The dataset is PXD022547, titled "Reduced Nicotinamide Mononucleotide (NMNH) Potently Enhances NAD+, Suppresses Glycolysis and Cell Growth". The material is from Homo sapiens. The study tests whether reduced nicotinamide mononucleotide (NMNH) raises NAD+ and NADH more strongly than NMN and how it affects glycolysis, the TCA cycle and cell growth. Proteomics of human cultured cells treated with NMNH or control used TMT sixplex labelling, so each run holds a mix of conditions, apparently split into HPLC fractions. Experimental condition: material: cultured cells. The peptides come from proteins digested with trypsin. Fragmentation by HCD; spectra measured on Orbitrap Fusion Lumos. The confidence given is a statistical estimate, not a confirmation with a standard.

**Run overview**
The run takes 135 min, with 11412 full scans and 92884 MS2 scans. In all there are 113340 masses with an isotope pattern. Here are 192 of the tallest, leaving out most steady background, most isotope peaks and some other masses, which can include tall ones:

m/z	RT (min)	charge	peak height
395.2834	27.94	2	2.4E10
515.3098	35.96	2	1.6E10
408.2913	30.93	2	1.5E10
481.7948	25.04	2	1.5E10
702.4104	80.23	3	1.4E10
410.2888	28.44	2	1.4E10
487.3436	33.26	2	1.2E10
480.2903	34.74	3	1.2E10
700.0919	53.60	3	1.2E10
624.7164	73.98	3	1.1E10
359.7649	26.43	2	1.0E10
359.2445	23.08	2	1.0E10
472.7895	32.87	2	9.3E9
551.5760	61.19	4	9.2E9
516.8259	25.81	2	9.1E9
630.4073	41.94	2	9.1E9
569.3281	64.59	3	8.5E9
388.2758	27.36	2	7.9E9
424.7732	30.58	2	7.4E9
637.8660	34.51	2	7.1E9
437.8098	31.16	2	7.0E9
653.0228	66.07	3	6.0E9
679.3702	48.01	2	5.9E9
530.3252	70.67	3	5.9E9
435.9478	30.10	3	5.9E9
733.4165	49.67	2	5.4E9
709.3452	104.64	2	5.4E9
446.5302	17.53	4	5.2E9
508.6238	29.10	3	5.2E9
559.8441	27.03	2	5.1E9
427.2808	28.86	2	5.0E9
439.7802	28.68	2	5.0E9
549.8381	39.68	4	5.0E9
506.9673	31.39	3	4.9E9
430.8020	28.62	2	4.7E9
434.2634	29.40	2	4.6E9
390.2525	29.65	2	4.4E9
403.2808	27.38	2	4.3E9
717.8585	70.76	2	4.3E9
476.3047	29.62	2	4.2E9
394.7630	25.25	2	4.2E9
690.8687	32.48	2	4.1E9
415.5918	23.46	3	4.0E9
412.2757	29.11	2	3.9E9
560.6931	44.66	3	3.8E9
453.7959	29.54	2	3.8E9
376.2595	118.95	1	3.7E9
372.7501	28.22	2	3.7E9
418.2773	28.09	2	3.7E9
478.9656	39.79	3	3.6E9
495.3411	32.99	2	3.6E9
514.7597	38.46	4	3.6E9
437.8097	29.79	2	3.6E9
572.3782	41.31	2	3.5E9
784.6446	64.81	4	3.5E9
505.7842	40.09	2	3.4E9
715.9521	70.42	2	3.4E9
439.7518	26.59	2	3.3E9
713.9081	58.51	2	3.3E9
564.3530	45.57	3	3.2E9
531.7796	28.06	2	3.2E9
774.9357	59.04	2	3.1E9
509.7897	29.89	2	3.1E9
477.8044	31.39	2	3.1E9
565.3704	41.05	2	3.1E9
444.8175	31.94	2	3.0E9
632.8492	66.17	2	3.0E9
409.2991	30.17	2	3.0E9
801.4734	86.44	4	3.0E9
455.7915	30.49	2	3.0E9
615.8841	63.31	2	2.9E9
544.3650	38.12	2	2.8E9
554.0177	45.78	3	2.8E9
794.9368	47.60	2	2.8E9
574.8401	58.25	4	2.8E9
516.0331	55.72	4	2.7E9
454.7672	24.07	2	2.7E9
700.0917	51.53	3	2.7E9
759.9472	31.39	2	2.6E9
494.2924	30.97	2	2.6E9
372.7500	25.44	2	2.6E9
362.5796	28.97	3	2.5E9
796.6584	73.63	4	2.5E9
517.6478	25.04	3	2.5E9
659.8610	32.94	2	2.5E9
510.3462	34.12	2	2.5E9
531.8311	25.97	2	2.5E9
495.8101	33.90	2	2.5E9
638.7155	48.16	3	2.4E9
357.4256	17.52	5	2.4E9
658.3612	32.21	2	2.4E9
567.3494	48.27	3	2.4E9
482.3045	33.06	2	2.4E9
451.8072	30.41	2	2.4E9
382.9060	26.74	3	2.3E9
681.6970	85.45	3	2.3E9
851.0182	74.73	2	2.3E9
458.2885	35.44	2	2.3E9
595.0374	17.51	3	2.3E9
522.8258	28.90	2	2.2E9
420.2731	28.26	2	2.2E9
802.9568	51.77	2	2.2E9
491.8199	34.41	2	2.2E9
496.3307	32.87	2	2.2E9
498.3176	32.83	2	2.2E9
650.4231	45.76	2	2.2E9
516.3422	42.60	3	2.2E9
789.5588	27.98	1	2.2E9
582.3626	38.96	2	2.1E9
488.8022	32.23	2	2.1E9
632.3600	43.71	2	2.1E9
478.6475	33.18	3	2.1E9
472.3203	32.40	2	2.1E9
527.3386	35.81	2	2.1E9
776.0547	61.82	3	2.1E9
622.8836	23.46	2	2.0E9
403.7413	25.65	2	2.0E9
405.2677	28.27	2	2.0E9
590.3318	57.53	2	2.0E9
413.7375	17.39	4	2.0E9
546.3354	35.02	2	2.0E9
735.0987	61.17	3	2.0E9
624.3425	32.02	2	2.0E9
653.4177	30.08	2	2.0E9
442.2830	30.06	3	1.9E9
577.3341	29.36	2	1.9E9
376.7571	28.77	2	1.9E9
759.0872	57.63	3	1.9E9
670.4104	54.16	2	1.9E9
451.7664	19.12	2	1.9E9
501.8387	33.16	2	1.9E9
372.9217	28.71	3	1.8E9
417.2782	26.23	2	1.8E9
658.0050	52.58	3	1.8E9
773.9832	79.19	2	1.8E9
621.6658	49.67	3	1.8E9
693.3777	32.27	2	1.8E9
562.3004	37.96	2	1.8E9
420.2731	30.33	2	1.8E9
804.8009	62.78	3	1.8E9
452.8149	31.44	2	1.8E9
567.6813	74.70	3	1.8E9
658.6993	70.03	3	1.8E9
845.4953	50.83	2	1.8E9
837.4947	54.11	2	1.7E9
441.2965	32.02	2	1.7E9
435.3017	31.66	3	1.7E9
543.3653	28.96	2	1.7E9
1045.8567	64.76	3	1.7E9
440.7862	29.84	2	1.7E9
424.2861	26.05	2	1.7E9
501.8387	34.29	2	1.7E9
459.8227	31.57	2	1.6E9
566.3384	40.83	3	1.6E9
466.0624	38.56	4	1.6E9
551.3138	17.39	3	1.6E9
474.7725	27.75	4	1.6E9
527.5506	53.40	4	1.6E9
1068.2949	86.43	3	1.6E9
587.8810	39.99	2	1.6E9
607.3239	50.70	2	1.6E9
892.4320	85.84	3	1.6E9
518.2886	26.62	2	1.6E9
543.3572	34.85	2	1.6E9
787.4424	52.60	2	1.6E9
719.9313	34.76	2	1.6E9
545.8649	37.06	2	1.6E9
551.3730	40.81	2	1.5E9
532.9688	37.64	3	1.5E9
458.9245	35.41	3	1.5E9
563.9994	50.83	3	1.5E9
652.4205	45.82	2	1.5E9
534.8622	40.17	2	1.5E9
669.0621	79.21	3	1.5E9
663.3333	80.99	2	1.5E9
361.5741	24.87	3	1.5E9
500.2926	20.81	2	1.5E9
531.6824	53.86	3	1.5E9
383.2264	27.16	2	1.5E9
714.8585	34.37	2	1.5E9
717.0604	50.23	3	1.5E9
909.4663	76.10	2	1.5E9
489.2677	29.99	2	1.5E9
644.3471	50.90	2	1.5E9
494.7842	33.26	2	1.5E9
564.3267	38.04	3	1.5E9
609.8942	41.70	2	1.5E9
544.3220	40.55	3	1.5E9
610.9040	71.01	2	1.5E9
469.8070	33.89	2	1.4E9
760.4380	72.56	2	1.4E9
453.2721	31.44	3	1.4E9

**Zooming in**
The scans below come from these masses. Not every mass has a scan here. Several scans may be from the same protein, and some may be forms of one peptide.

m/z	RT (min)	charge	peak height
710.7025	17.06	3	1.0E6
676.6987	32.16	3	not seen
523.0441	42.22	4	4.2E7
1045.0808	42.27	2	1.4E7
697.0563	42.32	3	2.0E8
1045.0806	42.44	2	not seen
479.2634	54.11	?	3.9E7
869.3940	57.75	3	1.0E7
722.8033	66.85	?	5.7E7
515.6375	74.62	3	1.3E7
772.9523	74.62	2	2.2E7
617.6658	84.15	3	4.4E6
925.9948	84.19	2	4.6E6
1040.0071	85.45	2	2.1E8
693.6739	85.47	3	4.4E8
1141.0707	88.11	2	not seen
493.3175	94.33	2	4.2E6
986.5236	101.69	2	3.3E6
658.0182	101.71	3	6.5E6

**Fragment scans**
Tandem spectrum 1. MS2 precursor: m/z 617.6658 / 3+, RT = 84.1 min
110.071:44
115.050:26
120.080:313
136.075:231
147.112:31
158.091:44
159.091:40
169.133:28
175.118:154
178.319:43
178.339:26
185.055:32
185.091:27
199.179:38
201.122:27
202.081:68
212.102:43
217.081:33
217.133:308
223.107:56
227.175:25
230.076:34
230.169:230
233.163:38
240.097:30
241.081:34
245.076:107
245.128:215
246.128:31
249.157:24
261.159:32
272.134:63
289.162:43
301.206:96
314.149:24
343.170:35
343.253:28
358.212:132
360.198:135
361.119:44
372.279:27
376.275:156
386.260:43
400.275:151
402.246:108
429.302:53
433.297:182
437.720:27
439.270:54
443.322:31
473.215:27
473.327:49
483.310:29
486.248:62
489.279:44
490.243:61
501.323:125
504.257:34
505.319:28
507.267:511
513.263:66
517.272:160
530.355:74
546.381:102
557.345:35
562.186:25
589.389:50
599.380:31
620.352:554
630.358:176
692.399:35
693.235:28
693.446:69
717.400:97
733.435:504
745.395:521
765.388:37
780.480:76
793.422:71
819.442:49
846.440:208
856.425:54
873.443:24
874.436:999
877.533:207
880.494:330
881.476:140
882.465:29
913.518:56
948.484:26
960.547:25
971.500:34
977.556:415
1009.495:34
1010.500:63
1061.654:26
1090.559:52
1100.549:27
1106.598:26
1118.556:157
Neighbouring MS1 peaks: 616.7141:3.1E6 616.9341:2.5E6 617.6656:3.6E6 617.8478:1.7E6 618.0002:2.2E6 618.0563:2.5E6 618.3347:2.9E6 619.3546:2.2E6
Fragment ions: 175.118 y1, 289.162 y2, 360.198 y3, 507.267 y4, 620.352 y5, 733.435 y6, 977.556 y8, 489.279 y8^2+, 1106.598 y9, 301.206 b1, 400.275 b2, 501.323 b3, 745.395 b5, 874.436 b6, 1118.556 b8, 158.091 y1-17, 272.134 y2-17, 343.170 y3-17, 490.243 y4-17, 483.310 b3-18, 856.425 b6-18, 1100.549 b8-18, 372.279 a2, 473.327 a3, 717.400 a5, 846.440 a6, 1090.559 a8, 199.179 internal LI-28, 201.122 internal VT, 217.081 internal TD, 217.133 internal PF-28, 227.175 internal LI, 233.163 internal FL-28, 245.076 internal DE, 245.128 internal PF, 261.159 internal FL, 358.212 internal PFL, 120.080 Imm-F, 230.169 cleaved tag
Leading candidate: [TMT6plex]-AVTDEEPFLIFANR (98%)

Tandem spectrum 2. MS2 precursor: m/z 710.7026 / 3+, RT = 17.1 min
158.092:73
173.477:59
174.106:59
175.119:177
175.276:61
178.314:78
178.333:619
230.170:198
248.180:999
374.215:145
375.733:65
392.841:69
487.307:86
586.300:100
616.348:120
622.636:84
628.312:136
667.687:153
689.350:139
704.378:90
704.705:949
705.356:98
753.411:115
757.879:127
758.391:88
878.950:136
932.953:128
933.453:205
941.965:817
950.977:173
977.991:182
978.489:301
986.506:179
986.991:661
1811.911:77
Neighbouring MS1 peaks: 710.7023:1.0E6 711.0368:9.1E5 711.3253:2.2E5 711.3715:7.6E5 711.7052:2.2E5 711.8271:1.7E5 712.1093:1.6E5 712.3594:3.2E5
Fragment ions: -
Leading candidate: none found

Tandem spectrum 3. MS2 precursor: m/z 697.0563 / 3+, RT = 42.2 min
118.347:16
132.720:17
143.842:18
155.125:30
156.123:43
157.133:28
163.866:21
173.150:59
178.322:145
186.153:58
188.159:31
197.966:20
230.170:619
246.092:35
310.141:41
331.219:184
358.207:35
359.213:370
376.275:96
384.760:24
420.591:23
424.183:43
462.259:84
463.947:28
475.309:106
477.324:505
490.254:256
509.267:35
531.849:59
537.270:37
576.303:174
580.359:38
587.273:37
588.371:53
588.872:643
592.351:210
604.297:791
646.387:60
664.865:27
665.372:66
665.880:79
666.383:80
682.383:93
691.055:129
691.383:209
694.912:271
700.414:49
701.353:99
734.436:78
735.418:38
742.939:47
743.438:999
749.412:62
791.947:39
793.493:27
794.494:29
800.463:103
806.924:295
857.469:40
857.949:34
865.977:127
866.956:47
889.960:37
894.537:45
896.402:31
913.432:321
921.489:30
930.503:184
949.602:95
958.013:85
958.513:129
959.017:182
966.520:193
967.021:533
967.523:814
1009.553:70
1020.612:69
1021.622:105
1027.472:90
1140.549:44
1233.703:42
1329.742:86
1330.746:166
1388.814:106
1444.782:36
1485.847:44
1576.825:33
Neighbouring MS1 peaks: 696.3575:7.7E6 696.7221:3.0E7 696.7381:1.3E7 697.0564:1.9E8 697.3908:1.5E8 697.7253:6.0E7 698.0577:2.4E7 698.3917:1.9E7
Fragment ions: 376.275 y1, 477.324 y2, 592.351 y3, 949.602 y4, 475.309 y4^2+, 531.849 y5^2+, 588.872 y6^2+, 646.387 y7^2+, 1388.814 y8, 694.912 y8^2+, 743.438 y9^2+, 800.463 y10^2+, 865.977 y11^2+, 359.213 b1, 490.254 b2, 604.297 b3, 701.353 b4, 913.432 b6, 1027.472 b7, 1140.549 b8, 749.412 b9^2+, 806.924 b10^2+, 580.359 y6-17^2+, 734.436 y9-18^2+, 791.947 y10-17^2+, 857.469 y11-17^2+, 587.273 b3-17, 896.402 b6-17, 331.219 a1, 462.259 a2, 576.303 a3, 691.055 precursor-18^3+, 691.383 precursor-17^3+, 246.092 internal MN, 310.141 internal PPD, 424.183 internal NPPD, 537.270 internal PPDNI, 230.170 cleaved tag
Leading candidate: [TMT6plex]-EMNPPDNIK[TMT6plex]DTK[TMT6plex] (99%)

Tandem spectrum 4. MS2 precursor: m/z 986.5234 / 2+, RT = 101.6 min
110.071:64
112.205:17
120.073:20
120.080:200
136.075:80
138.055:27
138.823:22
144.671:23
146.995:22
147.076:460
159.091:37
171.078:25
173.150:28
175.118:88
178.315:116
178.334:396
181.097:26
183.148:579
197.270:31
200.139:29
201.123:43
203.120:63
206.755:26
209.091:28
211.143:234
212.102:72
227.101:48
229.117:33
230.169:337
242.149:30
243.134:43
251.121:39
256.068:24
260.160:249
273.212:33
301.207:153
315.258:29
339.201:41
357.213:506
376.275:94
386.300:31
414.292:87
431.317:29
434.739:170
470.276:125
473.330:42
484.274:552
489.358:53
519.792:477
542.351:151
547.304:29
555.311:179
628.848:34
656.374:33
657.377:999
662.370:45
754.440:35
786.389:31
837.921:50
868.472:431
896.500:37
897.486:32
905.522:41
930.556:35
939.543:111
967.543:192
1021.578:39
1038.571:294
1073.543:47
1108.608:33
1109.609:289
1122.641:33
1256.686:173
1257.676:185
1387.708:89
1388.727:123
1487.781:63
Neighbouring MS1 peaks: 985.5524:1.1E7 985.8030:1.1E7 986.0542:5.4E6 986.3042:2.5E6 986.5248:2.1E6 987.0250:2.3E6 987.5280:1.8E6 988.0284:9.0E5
Fragment ions: 147.076 y1, 260.160 y2, 357.213 y3, 301.207 b1, 414.292 b2, 542.351 b3, 657.377 b4, 754.440 b5, 868.472 b6, 967.543 b7, 1038.571 b8, 1109.609 b9, 1256.686 b10, 1387.708 b11, 242.149 y2-18, 243.134 y2-17, 339.201 y3-18, 273.212 a1, 386.300 a2, 939.543 a7, 183.148 internal PI-28, 201.123 internal VE-28, 209.091 internal EP-18, 211.143 internal PI, 212.102 internal PN, 227.101 internal EP, 229.117 internal VE, 120.080 Imm-F, 230.169 cleaved tag
Leading candidate: [TMT6plex]-ALQDPNVAAFMVEPIQ (99%)

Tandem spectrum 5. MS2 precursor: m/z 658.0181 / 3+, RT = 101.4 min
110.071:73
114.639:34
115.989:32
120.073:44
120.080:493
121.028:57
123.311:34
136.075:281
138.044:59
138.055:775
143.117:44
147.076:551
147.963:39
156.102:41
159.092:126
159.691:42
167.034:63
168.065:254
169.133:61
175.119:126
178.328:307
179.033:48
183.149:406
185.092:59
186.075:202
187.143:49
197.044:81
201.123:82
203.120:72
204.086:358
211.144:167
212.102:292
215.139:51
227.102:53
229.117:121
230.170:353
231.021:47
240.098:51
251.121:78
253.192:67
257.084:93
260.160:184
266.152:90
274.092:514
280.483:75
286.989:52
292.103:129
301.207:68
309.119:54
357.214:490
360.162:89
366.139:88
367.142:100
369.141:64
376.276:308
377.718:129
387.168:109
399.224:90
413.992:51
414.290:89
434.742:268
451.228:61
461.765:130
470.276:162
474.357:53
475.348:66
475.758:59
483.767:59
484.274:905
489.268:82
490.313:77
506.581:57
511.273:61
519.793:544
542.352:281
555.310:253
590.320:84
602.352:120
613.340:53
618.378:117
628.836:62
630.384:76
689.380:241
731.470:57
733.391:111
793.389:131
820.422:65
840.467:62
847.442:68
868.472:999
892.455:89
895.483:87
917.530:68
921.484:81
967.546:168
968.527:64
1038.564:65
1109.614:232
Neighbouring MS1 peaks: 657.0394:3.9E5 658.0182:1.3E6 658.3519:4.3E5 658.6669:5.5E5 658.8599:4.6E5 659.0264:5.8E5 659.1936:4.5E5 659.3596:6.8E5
The same neutral mass as scan 4, at another charge and at about the same time. Shared peaks include scan 4's b3, b6, b7, b8, b9, y1, y2 and y3.
Fragment ions: 147.076 y1, 260.160 y2, 357.214 y3, 301.207 b1, 414.290 b2, 542.352 b3, 868.472 b6, 967.546 b7, 1038.564 b8, 1109.614 b9, 120.080 Imm-F, 230.170 cleaved tag
Leading candidate: [TMT6plex]-ALQDPNVAAFMVEPIQ (99%)

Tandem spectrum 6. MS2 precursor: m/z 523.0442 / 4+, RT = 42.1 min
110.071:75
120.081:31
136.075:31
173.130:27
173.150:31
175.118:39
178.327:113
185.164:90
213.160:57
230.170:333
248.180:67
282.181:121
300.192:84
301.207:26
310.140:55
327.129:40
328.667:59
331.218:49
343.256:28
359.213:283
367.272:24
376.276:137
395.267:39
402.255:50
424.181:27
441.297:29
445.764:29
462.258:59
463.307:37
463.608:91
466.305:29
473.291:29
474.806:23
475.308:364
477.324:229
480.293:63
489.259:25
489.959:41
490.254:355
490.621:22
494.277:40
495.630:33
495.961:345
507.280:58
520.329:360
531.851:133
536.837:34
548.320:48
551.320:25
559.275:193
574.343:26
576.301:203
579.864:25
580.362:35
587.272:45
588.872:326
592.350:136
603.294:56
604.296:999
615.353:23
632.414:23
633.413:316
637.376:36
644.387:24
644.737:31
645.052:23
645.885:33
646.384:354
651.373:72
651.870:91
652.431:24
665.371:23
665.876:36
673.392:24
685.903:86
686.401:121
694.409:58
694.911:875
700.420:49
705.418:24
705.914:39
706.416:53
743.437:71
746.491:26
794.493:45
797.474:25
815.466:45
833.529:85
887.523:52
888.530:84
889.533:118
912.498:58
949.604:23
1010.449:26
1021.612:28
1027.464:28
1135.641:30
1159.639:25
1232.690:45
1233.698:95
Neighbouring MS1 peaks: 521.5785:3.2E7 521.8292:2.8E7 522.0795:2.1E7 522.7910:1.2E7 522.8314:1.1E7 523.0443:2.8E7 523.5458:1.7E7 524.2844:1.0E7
The same neutral mass as scan 3, in a different charge state and at about the same time. Shared peaks include scan 3's y3, y4, y4^2+, y5^2+, y6^2+, y7^2+, y8^2+ and y9^2+.
Fragment ions: 376.276 y1, 477.324 y2, 592.350 y3, 949.604 y4, 475.308 y4^2+, 531.851 y5^2+, 588.872 y6^2+, 646.384 y7^2+, 694.911 y8^2+, 463.608 y8^3+, 743.437 y9^2+, 495.961 y9^3+, 359.213 b1, 490.254 b2, 604.296 b3, 1027.464 b7, 574.343 y3-18, 466.305 y4-18^2+, 579.864 y6-18^2+, 580.362 y6-17^2+, 637.376 y7-18^2+, 685.903 y8-18^2+, 686.401 y8-17^2+, 587.272 b3-17, 1010.449 b7-17, 331.218 a1, 462.258 a2, 576.301 a3, 310.140 internal PPD, 327.129 internal PDN, 424.181 internal NPPD, 473.291 internal K[TMT6plex]D, 700.420 internal DNIK[TMT6plex], 797.474 internal PDNIK[TMT6plex], 912.498 internal PDNIK[TMT6plex]D, 230.170 cleaved tag
Leading candidate: [TMT6plex]-EMNPPDNIK[TMT6plex]DTK[TMT6plex] (99%)

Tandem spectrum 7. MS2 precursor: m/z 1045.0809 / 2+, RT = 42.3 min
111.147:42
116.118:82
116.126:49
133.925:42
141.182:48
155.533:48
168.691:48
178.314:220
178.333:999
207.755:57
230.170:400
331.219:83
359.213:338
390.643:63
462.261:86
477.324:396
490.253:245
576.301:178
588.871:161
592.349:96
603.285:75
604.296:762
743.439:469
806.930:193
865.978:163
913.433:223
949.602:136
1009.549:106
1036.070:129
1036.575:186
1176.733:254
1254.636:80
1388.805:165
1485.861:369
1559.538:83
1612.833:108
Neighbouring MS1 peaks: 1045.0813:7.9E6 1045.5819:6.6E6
The same neutral mass as scan 3, at another charge and at about the same time. Shared peaks include that scan's b10^2+, y2, y3, y4, y6^2+, y8, y9^2+ and y11^2+.
Fragment ions: 477.324 y2, 592.349 y3, 949.602 y4, 1176.733 y6, 588.871 y6^2+, 1388.805 y8, 1485.861 y9, 743.439 y9^2+, 865.978 y11^2+, 359.213 b1, 490.253 b2, 604.296 b3, 913.433 b6, 1612.833 b10, 806.930 b10^2+, 331.219 a1, 462.261 a2, 576.301 a3, 1036.070 precursor-18^2+, 1036.575 precursor-17^2+, 230.170 cleaved tag
Leading candidate: [TMT6plex]-EMNPPDNIK[TMT6plex]DTK[TMT6plex] (99%)

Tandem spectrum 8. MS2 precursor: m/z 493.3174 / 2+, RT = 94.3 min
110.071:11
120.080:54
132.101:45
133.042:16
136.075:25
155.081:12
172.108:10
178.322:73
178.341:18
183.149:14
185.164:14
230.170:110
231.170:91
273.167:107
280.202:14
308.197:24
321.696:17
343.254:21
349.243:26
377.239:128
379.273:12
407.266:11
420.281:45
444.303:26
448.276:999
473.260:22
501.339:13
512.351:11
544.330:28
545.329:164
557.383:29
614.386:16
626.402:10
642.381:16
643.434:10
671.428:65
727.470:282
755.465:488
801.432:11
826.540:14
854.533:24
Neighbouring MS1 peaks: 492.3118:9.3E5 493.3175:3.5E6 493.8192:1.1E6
Fragment ions: 132.101 y1, 231.170 y2, 377.239 b1, 448.276 b2, 545.329 b3, 642.381 b4, 755.465 b5, 854.533 b6, 349.243 a1, 420.281 a2, 614.386 a4, 727.470 a5, 826.540 a6, 308.197 internal PPL, 407.266 internal PPLV, 120.080 Imm-F, 230.170 cleaved tag
Leading candidate: [TMT6plex]-FAPPLVI (99%)

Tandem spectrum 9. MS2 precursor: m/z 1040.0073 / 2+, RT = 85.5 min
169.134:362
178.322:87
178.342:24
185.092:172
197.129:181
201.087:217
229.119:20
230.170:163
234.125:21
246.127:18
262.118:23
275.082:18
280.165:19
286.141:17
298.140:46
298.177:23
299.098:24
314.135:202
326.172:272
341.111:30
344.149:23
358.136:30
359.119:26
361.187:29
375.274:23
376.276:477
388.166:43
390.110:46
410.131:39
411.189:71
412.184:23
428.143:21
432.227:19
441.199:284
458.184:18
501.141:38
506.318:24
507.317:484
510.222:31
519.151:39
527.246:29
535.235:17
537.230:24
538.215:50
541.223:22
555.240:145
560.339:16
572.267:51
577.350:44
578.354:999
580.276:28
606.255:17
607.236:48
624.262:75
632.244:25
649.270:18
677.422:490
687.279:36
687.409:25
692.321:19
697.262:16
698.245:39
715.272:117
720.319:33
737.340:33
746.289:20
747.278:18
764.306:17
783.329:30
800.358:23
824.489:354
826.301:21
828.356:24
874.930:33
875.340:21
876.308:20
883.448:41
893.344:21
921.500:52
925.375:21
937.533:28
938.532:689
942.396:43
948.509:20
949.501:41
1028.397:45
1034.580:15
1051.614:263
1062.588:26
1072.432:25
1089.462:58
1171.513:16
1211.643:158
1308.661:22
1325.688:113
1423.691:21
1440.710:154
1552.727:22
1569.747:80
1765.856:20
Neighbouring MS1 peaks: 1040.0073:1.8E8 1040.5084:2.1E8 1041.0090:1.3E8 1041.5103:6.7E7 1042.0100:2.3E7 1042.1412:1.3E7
Fragment ions: 376.276 y1, 507.317 y2, 578.354 y3, 677.422 y4, 824.489 y5, 938.532 y6, 1051.614 y7, 1211.643 y8, 1325.688 y9, 1440.710 y10, 1569.747 y11, 1765.856 y13, 883.448 y13^2+, 185.092 b2, 314.135 b3, 411.189 b4, 1028.397 b9, 560.339 y3-18, 921.500 y6-17, 1034.580 y7-17, 1308.661 y9-17, 1423.691 y10-17, 1552.727 y11-17, 874.930 y13-17^2+, 286.141 a3, 169.134 internal PV-28, 197.129 internal PV, 201.087 internal AE, 229.119 internal VE, 234.125 internal NF-28, 262.118 internal NF, 275.082 internal NC[Carbamidomethyl], 298.140 internal AEP, 326.172 internal EPV, 341.111 internal EDN-18, 359.119 internal EDN, 361.187 internal NFV, 388.166 internal NC[Carbamidomethyl]I, 390.110 internal DNC[Carbamidomethyl], 432.227 internal NFVA, 441.199 internal PVED, 519.151 internal EDNC[Carbamidomethyl], 535.235 internal C[Carbamidomethyl]INF, 555.240 internal PVEDN, 715.272 internal PVEDNC[Carbamidomethyl], 230.170 cleaved tag
Leading candidate: [Acetyl]-AAEPVEDNC[Carbamidomethyl]INFVAMK[TMT6plex] (99%)

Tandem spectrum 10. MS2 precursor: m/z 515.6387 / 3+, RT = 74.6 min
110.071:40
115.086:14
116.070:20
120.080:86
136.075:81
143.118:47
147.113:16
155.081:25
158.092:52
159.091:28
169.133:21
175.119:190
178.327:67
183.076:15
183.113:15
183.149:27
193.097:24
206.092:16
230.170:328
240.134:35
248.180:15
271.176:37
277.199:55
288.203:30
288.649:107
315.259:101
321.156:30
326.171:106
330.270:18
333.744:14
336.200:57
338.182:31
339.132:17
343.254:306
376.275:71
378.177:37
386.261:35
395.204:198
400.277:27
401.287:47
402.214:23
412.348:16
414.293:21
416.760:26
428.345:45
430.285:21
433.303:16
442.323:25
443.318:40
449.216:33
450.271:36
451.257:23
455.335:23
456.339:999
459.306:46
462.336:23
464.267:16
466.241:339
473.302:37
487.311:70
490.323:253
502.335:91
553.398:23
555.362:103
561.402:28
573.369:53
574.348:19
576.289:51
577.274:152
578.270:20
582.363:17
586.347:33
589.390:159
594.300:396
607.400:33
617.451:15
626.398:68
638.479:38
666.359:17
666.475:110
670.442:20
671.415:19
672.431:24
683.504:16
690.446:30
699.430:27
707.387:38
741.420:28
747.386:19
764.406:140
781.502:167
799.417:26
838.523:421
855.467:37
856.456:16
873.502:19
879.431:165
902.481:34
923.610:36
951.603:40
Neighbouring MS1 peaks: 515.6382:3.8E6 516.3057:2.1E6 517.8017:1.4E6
Fragment ions: 175.119 y1, 338.182 y2, 395.204 y3, 466.241 y4, 594.300 y5, 707.387 y6, 764.406 y7, 879.431 y8, 343.254 b1, 456.339 b2, 666.475 b4, 781.502 b5, 838.523 b6, 951.603 b7, 158.092 y1-17, 321.156 y2-17, 378.177 y3-17, 449.216 y4-17, 577.274 y5-17, 747.386 y7-17, 315.259 a1, 428.345 a2, 638.479 a4, 923.610 a7, 326.171 internal PLD, 136.075 Imm-Y, 230.170 cleaved tag
Leading candidate: [TMT6plex]-ILPLDGLQAGYR (99%)

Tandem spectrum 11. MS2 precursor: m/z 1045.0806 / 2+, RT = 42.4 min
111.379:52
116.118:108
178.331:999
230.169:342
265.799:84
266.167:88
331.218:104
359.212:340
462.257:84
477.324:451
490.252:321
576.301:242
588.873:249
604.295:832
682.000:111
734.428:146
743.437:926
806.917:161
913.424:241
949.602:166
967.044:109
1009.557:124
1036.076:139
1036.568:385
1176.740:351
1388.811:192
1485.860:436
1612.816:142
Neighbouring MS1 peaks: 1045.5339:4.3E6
Same neutral mass as scan 3, at another charge and at about the same time. Shared peaks include scan 3's b3, b6, b10^2+, y2, y4, y6^2+, y8 and y9^2+.
Fragment ions: 477.324 y2, 949.602 y4, 1176.740 y6, 588.873 y6^2+, 1388.811 y8, 1485.860 y9, 743.437 y9^2+, 359.212 b1, 490.252 b2, 604.295 b3, 913.424 b6, 1612.816 b10, 806.917 b10^2+, 734.428 y9-18^2+, 331.218 a1, 462.257 a2, 576.301 a3, 1036.076 precursor-18^2+, 1036.568 precursor-17^2+, 230.169 cleaved tag
Leading candidate: [TMT6plex]-EMNPPDNIK[TMT6plex]DTK[TMT6plex] (99%)

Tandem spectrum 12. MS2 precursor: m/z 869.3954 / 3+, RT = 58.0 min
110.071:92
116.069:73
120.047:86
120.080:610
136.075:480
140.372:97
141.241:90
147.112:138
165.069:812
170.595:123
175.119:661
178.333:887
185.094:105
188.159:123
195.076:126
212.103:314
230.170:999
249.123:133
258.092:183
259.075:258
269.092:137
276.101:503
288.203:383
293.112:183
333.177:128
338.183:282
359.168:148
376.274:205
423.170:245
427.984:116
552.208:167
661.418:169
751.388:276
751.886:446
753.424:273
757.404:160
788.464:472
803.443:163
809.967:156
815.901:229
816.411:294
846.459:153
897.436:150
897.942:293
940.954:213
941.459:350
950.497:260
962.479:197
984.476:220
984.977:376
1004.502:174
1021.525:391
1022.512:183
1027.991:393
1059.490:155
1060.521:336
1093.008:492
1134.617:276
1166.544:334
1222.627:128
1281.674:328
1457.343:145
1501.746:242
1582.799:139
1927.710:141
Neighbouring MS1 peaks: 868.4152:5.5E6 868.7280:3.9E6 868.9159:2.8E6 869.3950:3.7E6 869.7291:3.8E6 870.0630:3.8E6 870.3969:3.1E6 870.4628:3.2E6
Fragment ions: 175.119 y1, 661.418 y3, 950.497 y5, 1021.525 y6, 1134.617 y7, 1281.674 y8, 1501.746 y10, 751.388 y10^2+, 815.901 y11^2+, 897.436 y12^2+, 940.954 y13^2+, 984.476 y14^2+, 1027.991 y15^2+, 276.101 b2, 423.170 b3, 552.208 b4, 1004.502 y6-17, 212.103 b2-64, 258.092 b2-18, 259.075 b2-17, 359.168 b3-64, 120.047 a1, 120.080 Imm-F, 136.075 Imm-Y, 230.170 cleaved tag, 751.886 y10^2+ isotope, 897.942 y12^2+ isotope, 941.459 y13^2+ isotope, 984.977 y14^2+ isotope
Leading candidate: M[Oxidation]QFESSSYEGYFLAC[Carbamidomethyl]EK[TMT6plex]ER (99%)

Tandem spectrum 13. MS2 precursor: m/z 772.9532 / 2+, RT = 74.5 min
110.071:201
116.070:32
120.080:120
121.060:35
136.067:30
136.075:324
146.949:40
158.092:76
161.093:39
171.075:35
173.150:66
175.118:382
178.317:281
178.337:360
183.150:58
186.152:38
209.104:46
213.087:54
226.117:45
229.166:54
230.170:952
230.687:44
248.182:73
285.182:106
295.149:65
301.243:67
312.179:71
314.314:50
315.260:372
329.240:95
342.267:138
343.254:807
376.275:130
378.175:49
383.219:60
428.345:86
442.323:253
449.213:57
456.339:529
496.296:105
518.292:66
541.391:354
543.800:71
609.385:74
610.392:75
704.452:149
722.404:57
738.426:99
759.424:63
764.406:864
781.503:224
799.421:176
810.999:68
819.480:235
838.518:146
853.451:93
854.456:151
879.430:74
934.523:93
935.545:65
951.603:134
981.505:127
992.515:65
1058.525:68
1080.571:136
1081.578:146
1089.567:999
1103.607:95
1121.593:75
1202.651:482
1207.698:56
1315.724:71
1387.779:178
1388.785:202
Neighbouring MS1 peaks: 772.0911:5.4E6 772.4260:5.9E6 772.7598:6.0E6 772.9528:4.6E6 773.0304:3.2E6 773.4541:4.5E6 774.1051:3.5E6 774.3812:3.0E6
Same neutral mass as scan 10, in a different charge state and at about the same time. Recurring here: scan 10's b1, b2, b5, b6, b7, y1, y7 and y8.
Fragment ions: 175.118 y1, 764.406 y7, 879.430 y8, 992.515 y9, 1089.567 y10, 1202.651 y11, 343.254 b1, 456.339 b2, 781.503 b5, 838.518 b6, 951.603 b7, 158.092 y1-17, 378.175 y3-17, 449.213 y4-17, 315.260 a1, 428.345 a2, 136.075 Imm-Y, 230.170 cleaved tag
Leading candidate: [TMT6plex]-ILPLDGLQAGYR (99%)

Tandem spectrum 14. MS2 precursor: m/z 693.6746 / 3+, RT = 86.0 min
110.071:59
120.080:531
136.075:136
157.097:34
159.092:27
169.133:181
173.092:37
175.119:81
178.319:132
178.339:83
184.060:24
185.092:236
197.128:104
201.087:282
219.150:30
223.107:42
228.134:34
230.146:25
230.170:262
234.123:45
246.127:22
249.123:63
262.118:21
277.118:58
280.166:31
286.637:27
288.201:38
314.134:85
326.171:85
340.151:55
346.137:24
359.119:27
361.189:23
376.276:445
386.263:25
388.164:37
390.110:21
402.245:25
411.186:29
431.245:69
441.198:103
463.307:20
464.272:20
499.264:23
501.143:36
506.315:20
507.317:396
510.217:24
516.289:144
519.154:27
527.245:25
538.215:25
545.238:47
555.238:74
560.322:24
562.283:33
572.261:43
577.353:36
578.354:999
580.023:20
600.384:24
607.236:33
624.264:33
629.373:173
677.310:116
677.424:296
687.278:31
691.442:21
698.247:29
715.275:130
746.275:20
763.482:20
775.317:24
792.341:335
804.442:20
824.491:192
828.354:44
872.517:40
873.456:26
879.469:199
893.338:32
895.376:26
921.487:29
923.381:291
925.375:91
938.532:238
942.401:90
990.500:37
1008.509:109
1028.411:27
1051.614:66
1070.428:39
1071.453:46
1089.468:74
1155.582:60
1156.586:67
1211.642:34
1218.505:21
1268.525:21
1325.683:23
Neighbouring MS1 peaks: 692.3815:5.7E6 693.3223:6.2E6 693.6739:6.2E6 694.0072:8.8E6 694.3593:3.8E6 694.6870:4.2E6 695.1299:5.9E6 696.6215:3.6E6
Same neutral mass as scan 9, in a different charge state and at about the same time. Recurring here: that scan's y2, y3, y4, y5, y6, y7, y8 and y9.
Fragment ions: 376.276 y1, 507.317 y2, 578.354 y3, 677.424 y4, 824.491 y5, 938.532 y6, 1051.614 y7, 1211.642 y8, 1325.683 y9, 185.092 b2, 314.134 b3, 411.186 b4, 1028.411 b9, 157.097 a2, 169.133 internal PV-28, 173.092 internal AE-28, 197.128 internal PV, 201.087 internal AE, 228.134 internal IN, 234.123 internal NF-28, 262.118 internal NF, 326.171 internal EPV, 359.119 internal EDN, 361.189 internal NFV, 388.164 internal NC[Carbamidomethyl]I, 390.110 internal DNC[Carbamidomethyl], 441.198 internal PVED, 519.154 internal EDNC[Carbamidomethyl], 555.238 internal PVEDN, 715.275 internal PVEDNC[Carbamidomethyl], 120.080 Imm-F, 230.170 cleaved tag
Leading candidate: [Acetyl]-AAEPVEDNC[Carbamidomethyl]INFVAMK[TMT6plex] (99%)

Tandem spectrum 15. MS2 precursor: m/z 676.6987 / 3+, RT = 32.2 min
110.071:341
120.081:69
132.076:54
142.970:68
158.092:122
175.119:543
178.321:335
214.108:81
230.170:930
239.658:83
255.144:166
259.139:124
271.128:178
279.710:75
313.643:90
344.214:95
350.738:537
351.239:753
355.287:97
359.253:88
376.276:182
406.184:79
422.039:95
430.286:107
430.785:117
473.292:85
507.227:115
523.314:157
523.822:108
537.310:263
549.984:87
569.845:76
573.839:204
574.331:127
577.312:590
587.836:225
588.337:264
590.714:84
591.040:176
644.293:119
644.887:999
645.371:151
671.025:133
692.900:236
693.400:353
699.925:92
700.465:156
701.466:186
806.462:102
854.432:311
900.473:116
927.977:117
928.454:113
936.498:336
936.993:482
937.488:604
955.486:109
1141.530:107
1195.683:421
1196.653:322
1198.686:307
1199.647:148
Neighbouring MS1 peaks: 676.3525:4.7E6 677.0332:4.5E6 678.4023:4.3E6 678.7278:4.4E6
Fragment ions: 175.119 y1, 406.184 y3, 507.227 y4, 644.293 y5, 854.432 y7, 955.486 y8, 1141.530 y10, 344.214 b1, 701.466 b2, 351.239 b2^2+, 537.310 b5^2+, 587.836 b6^2+, 692.900 b8^2+, 158.092 y1-17, 313.643 y5-18^2+, 671.025 precursor-17^3+, 110.071 Imm-H, 230.170 cleaved tag, 588.337 b6^2+ isotope, 693.400 b8^2+ isotope
Leading candidate: [TMT6plex]-NK[TMT6plex]WGETPLHTAC[Carbamidomethyl]R (99%)

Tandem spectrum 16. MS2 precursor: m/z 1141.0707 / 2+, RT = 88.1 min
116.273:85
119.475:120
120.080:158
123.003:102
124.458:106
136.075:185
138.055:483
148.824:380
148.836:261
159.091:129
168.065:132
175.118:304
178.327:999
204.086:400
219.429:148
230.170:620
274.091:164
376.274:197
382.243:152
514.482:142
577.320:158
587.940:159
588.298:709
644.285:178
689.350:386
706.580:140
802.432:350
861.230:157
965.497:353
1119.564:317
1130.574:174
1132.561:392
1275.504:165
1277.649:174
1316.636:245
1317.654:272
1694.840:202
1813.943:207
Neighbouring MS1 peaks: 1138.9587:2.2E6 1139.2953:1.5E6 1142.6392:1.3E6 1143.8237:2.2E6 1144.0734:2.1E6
Fragment ions: 175.118 y1, 577.320 y5, 1130.574 y10, 1316.636 y11, 588.298 b3, 689.350 b4, 802.432 b5, 965.497 b6, 1132.561 precursor-17^2+, 136.075 Imm-Y, 159.091 Imm-W, 230.170 cleaved tag
Leading candidate: [TMT6plex]-GWDTLYWTSYTTSTITR (90%)

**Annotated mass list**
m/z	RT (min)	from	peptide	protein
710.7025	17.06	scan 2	no label	-
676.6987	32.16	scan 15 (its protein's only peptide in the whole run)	[TMT6plex]-NK[TMT6plex]WGETPLHTAC[Carbamidomethyl]R	ANKFY1 (rests on one peptide)
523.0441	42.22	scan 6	[TMT6plex]-EMNPPDNIK[TMT6plex]DTK[TMT6plex]	IL18
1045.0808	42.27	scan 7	[TMT6plex]-EMNPPDNIK[TMT6plex]DTK[TMT6plex]	IL18
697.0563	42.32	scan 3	[TMT6plex]-EMNPPDNIK[TMT6plex]DTK[TMT6plex]	IL18
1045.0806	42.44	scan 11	[TMT6plex]-EMNPPDNIK[TMT6plex]DTK[TMT6plex]	IL18
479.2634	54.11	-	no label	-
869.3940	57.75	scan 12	M[Oxidation]QFESSSYEGYFLAC[Carbamidomethyl]EK[TMT6plex]ER	IL18
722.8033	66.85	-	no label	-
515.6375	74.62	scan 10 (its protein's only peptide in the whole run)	[TMT6plex]-ILPLDGLQAGYR	PLCB4 (rests on one peptide)
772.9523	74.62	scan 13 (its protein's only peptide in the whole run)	[TMT6plex]-ILPLDGLQAGYR	PLCB4 (rests on one peptide)
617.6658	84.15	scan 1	[TMT6plex]-AVTDEEPFLIFANR	LRP1
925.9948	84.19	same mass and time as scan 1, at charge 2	[TMT6plex]-AVTDEEPFLIFANR	LRP1
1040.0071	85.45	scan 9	[Acetyl]-AAEPVEDNC[Carbamidomethyl]INFVAMK[TMT6plex]	IL18
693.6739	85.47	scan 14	[Acetyl]-AAEPVEDNC[Carbamidomethyl]INFVAMK[TMT6plex]	IL18
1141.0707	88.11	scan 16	[TMT6plex]-GWDTLYWTSYTTSTITR	LRP1
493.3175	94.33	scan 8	[TMT6plex]-FAPPLVI	OAT
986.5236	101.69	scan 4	[TMT6plex]-ALQDPNVAAFMVEPIQ	OAT
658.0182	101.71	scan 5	[TMT6plex]-ALQDPNVAAFMVEPIQ	OAT

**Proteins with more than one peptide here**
- Scans 1 and 16: 2 peptides of Prolow-density lipoprotein receptor-related protein 1 (LRP1, Q07954). These scans cover residues 2293-2309 and 3023-3036 of its 4544 residues.
- Scans 3, 6, 7, 9, 11, 12 and 14: 3 peptides of Interleukin-18 (IL18, Q14116). These scans cover residues 2-17, 121-132 and 149-167 of its 193 residues.
- Scans 4, 5 and 8: 2 peptides of Ornithine aminotransferase, mitochondrial (OAT, P04181). These scans cover residues 218-233 and 414-420 of its 439 residues.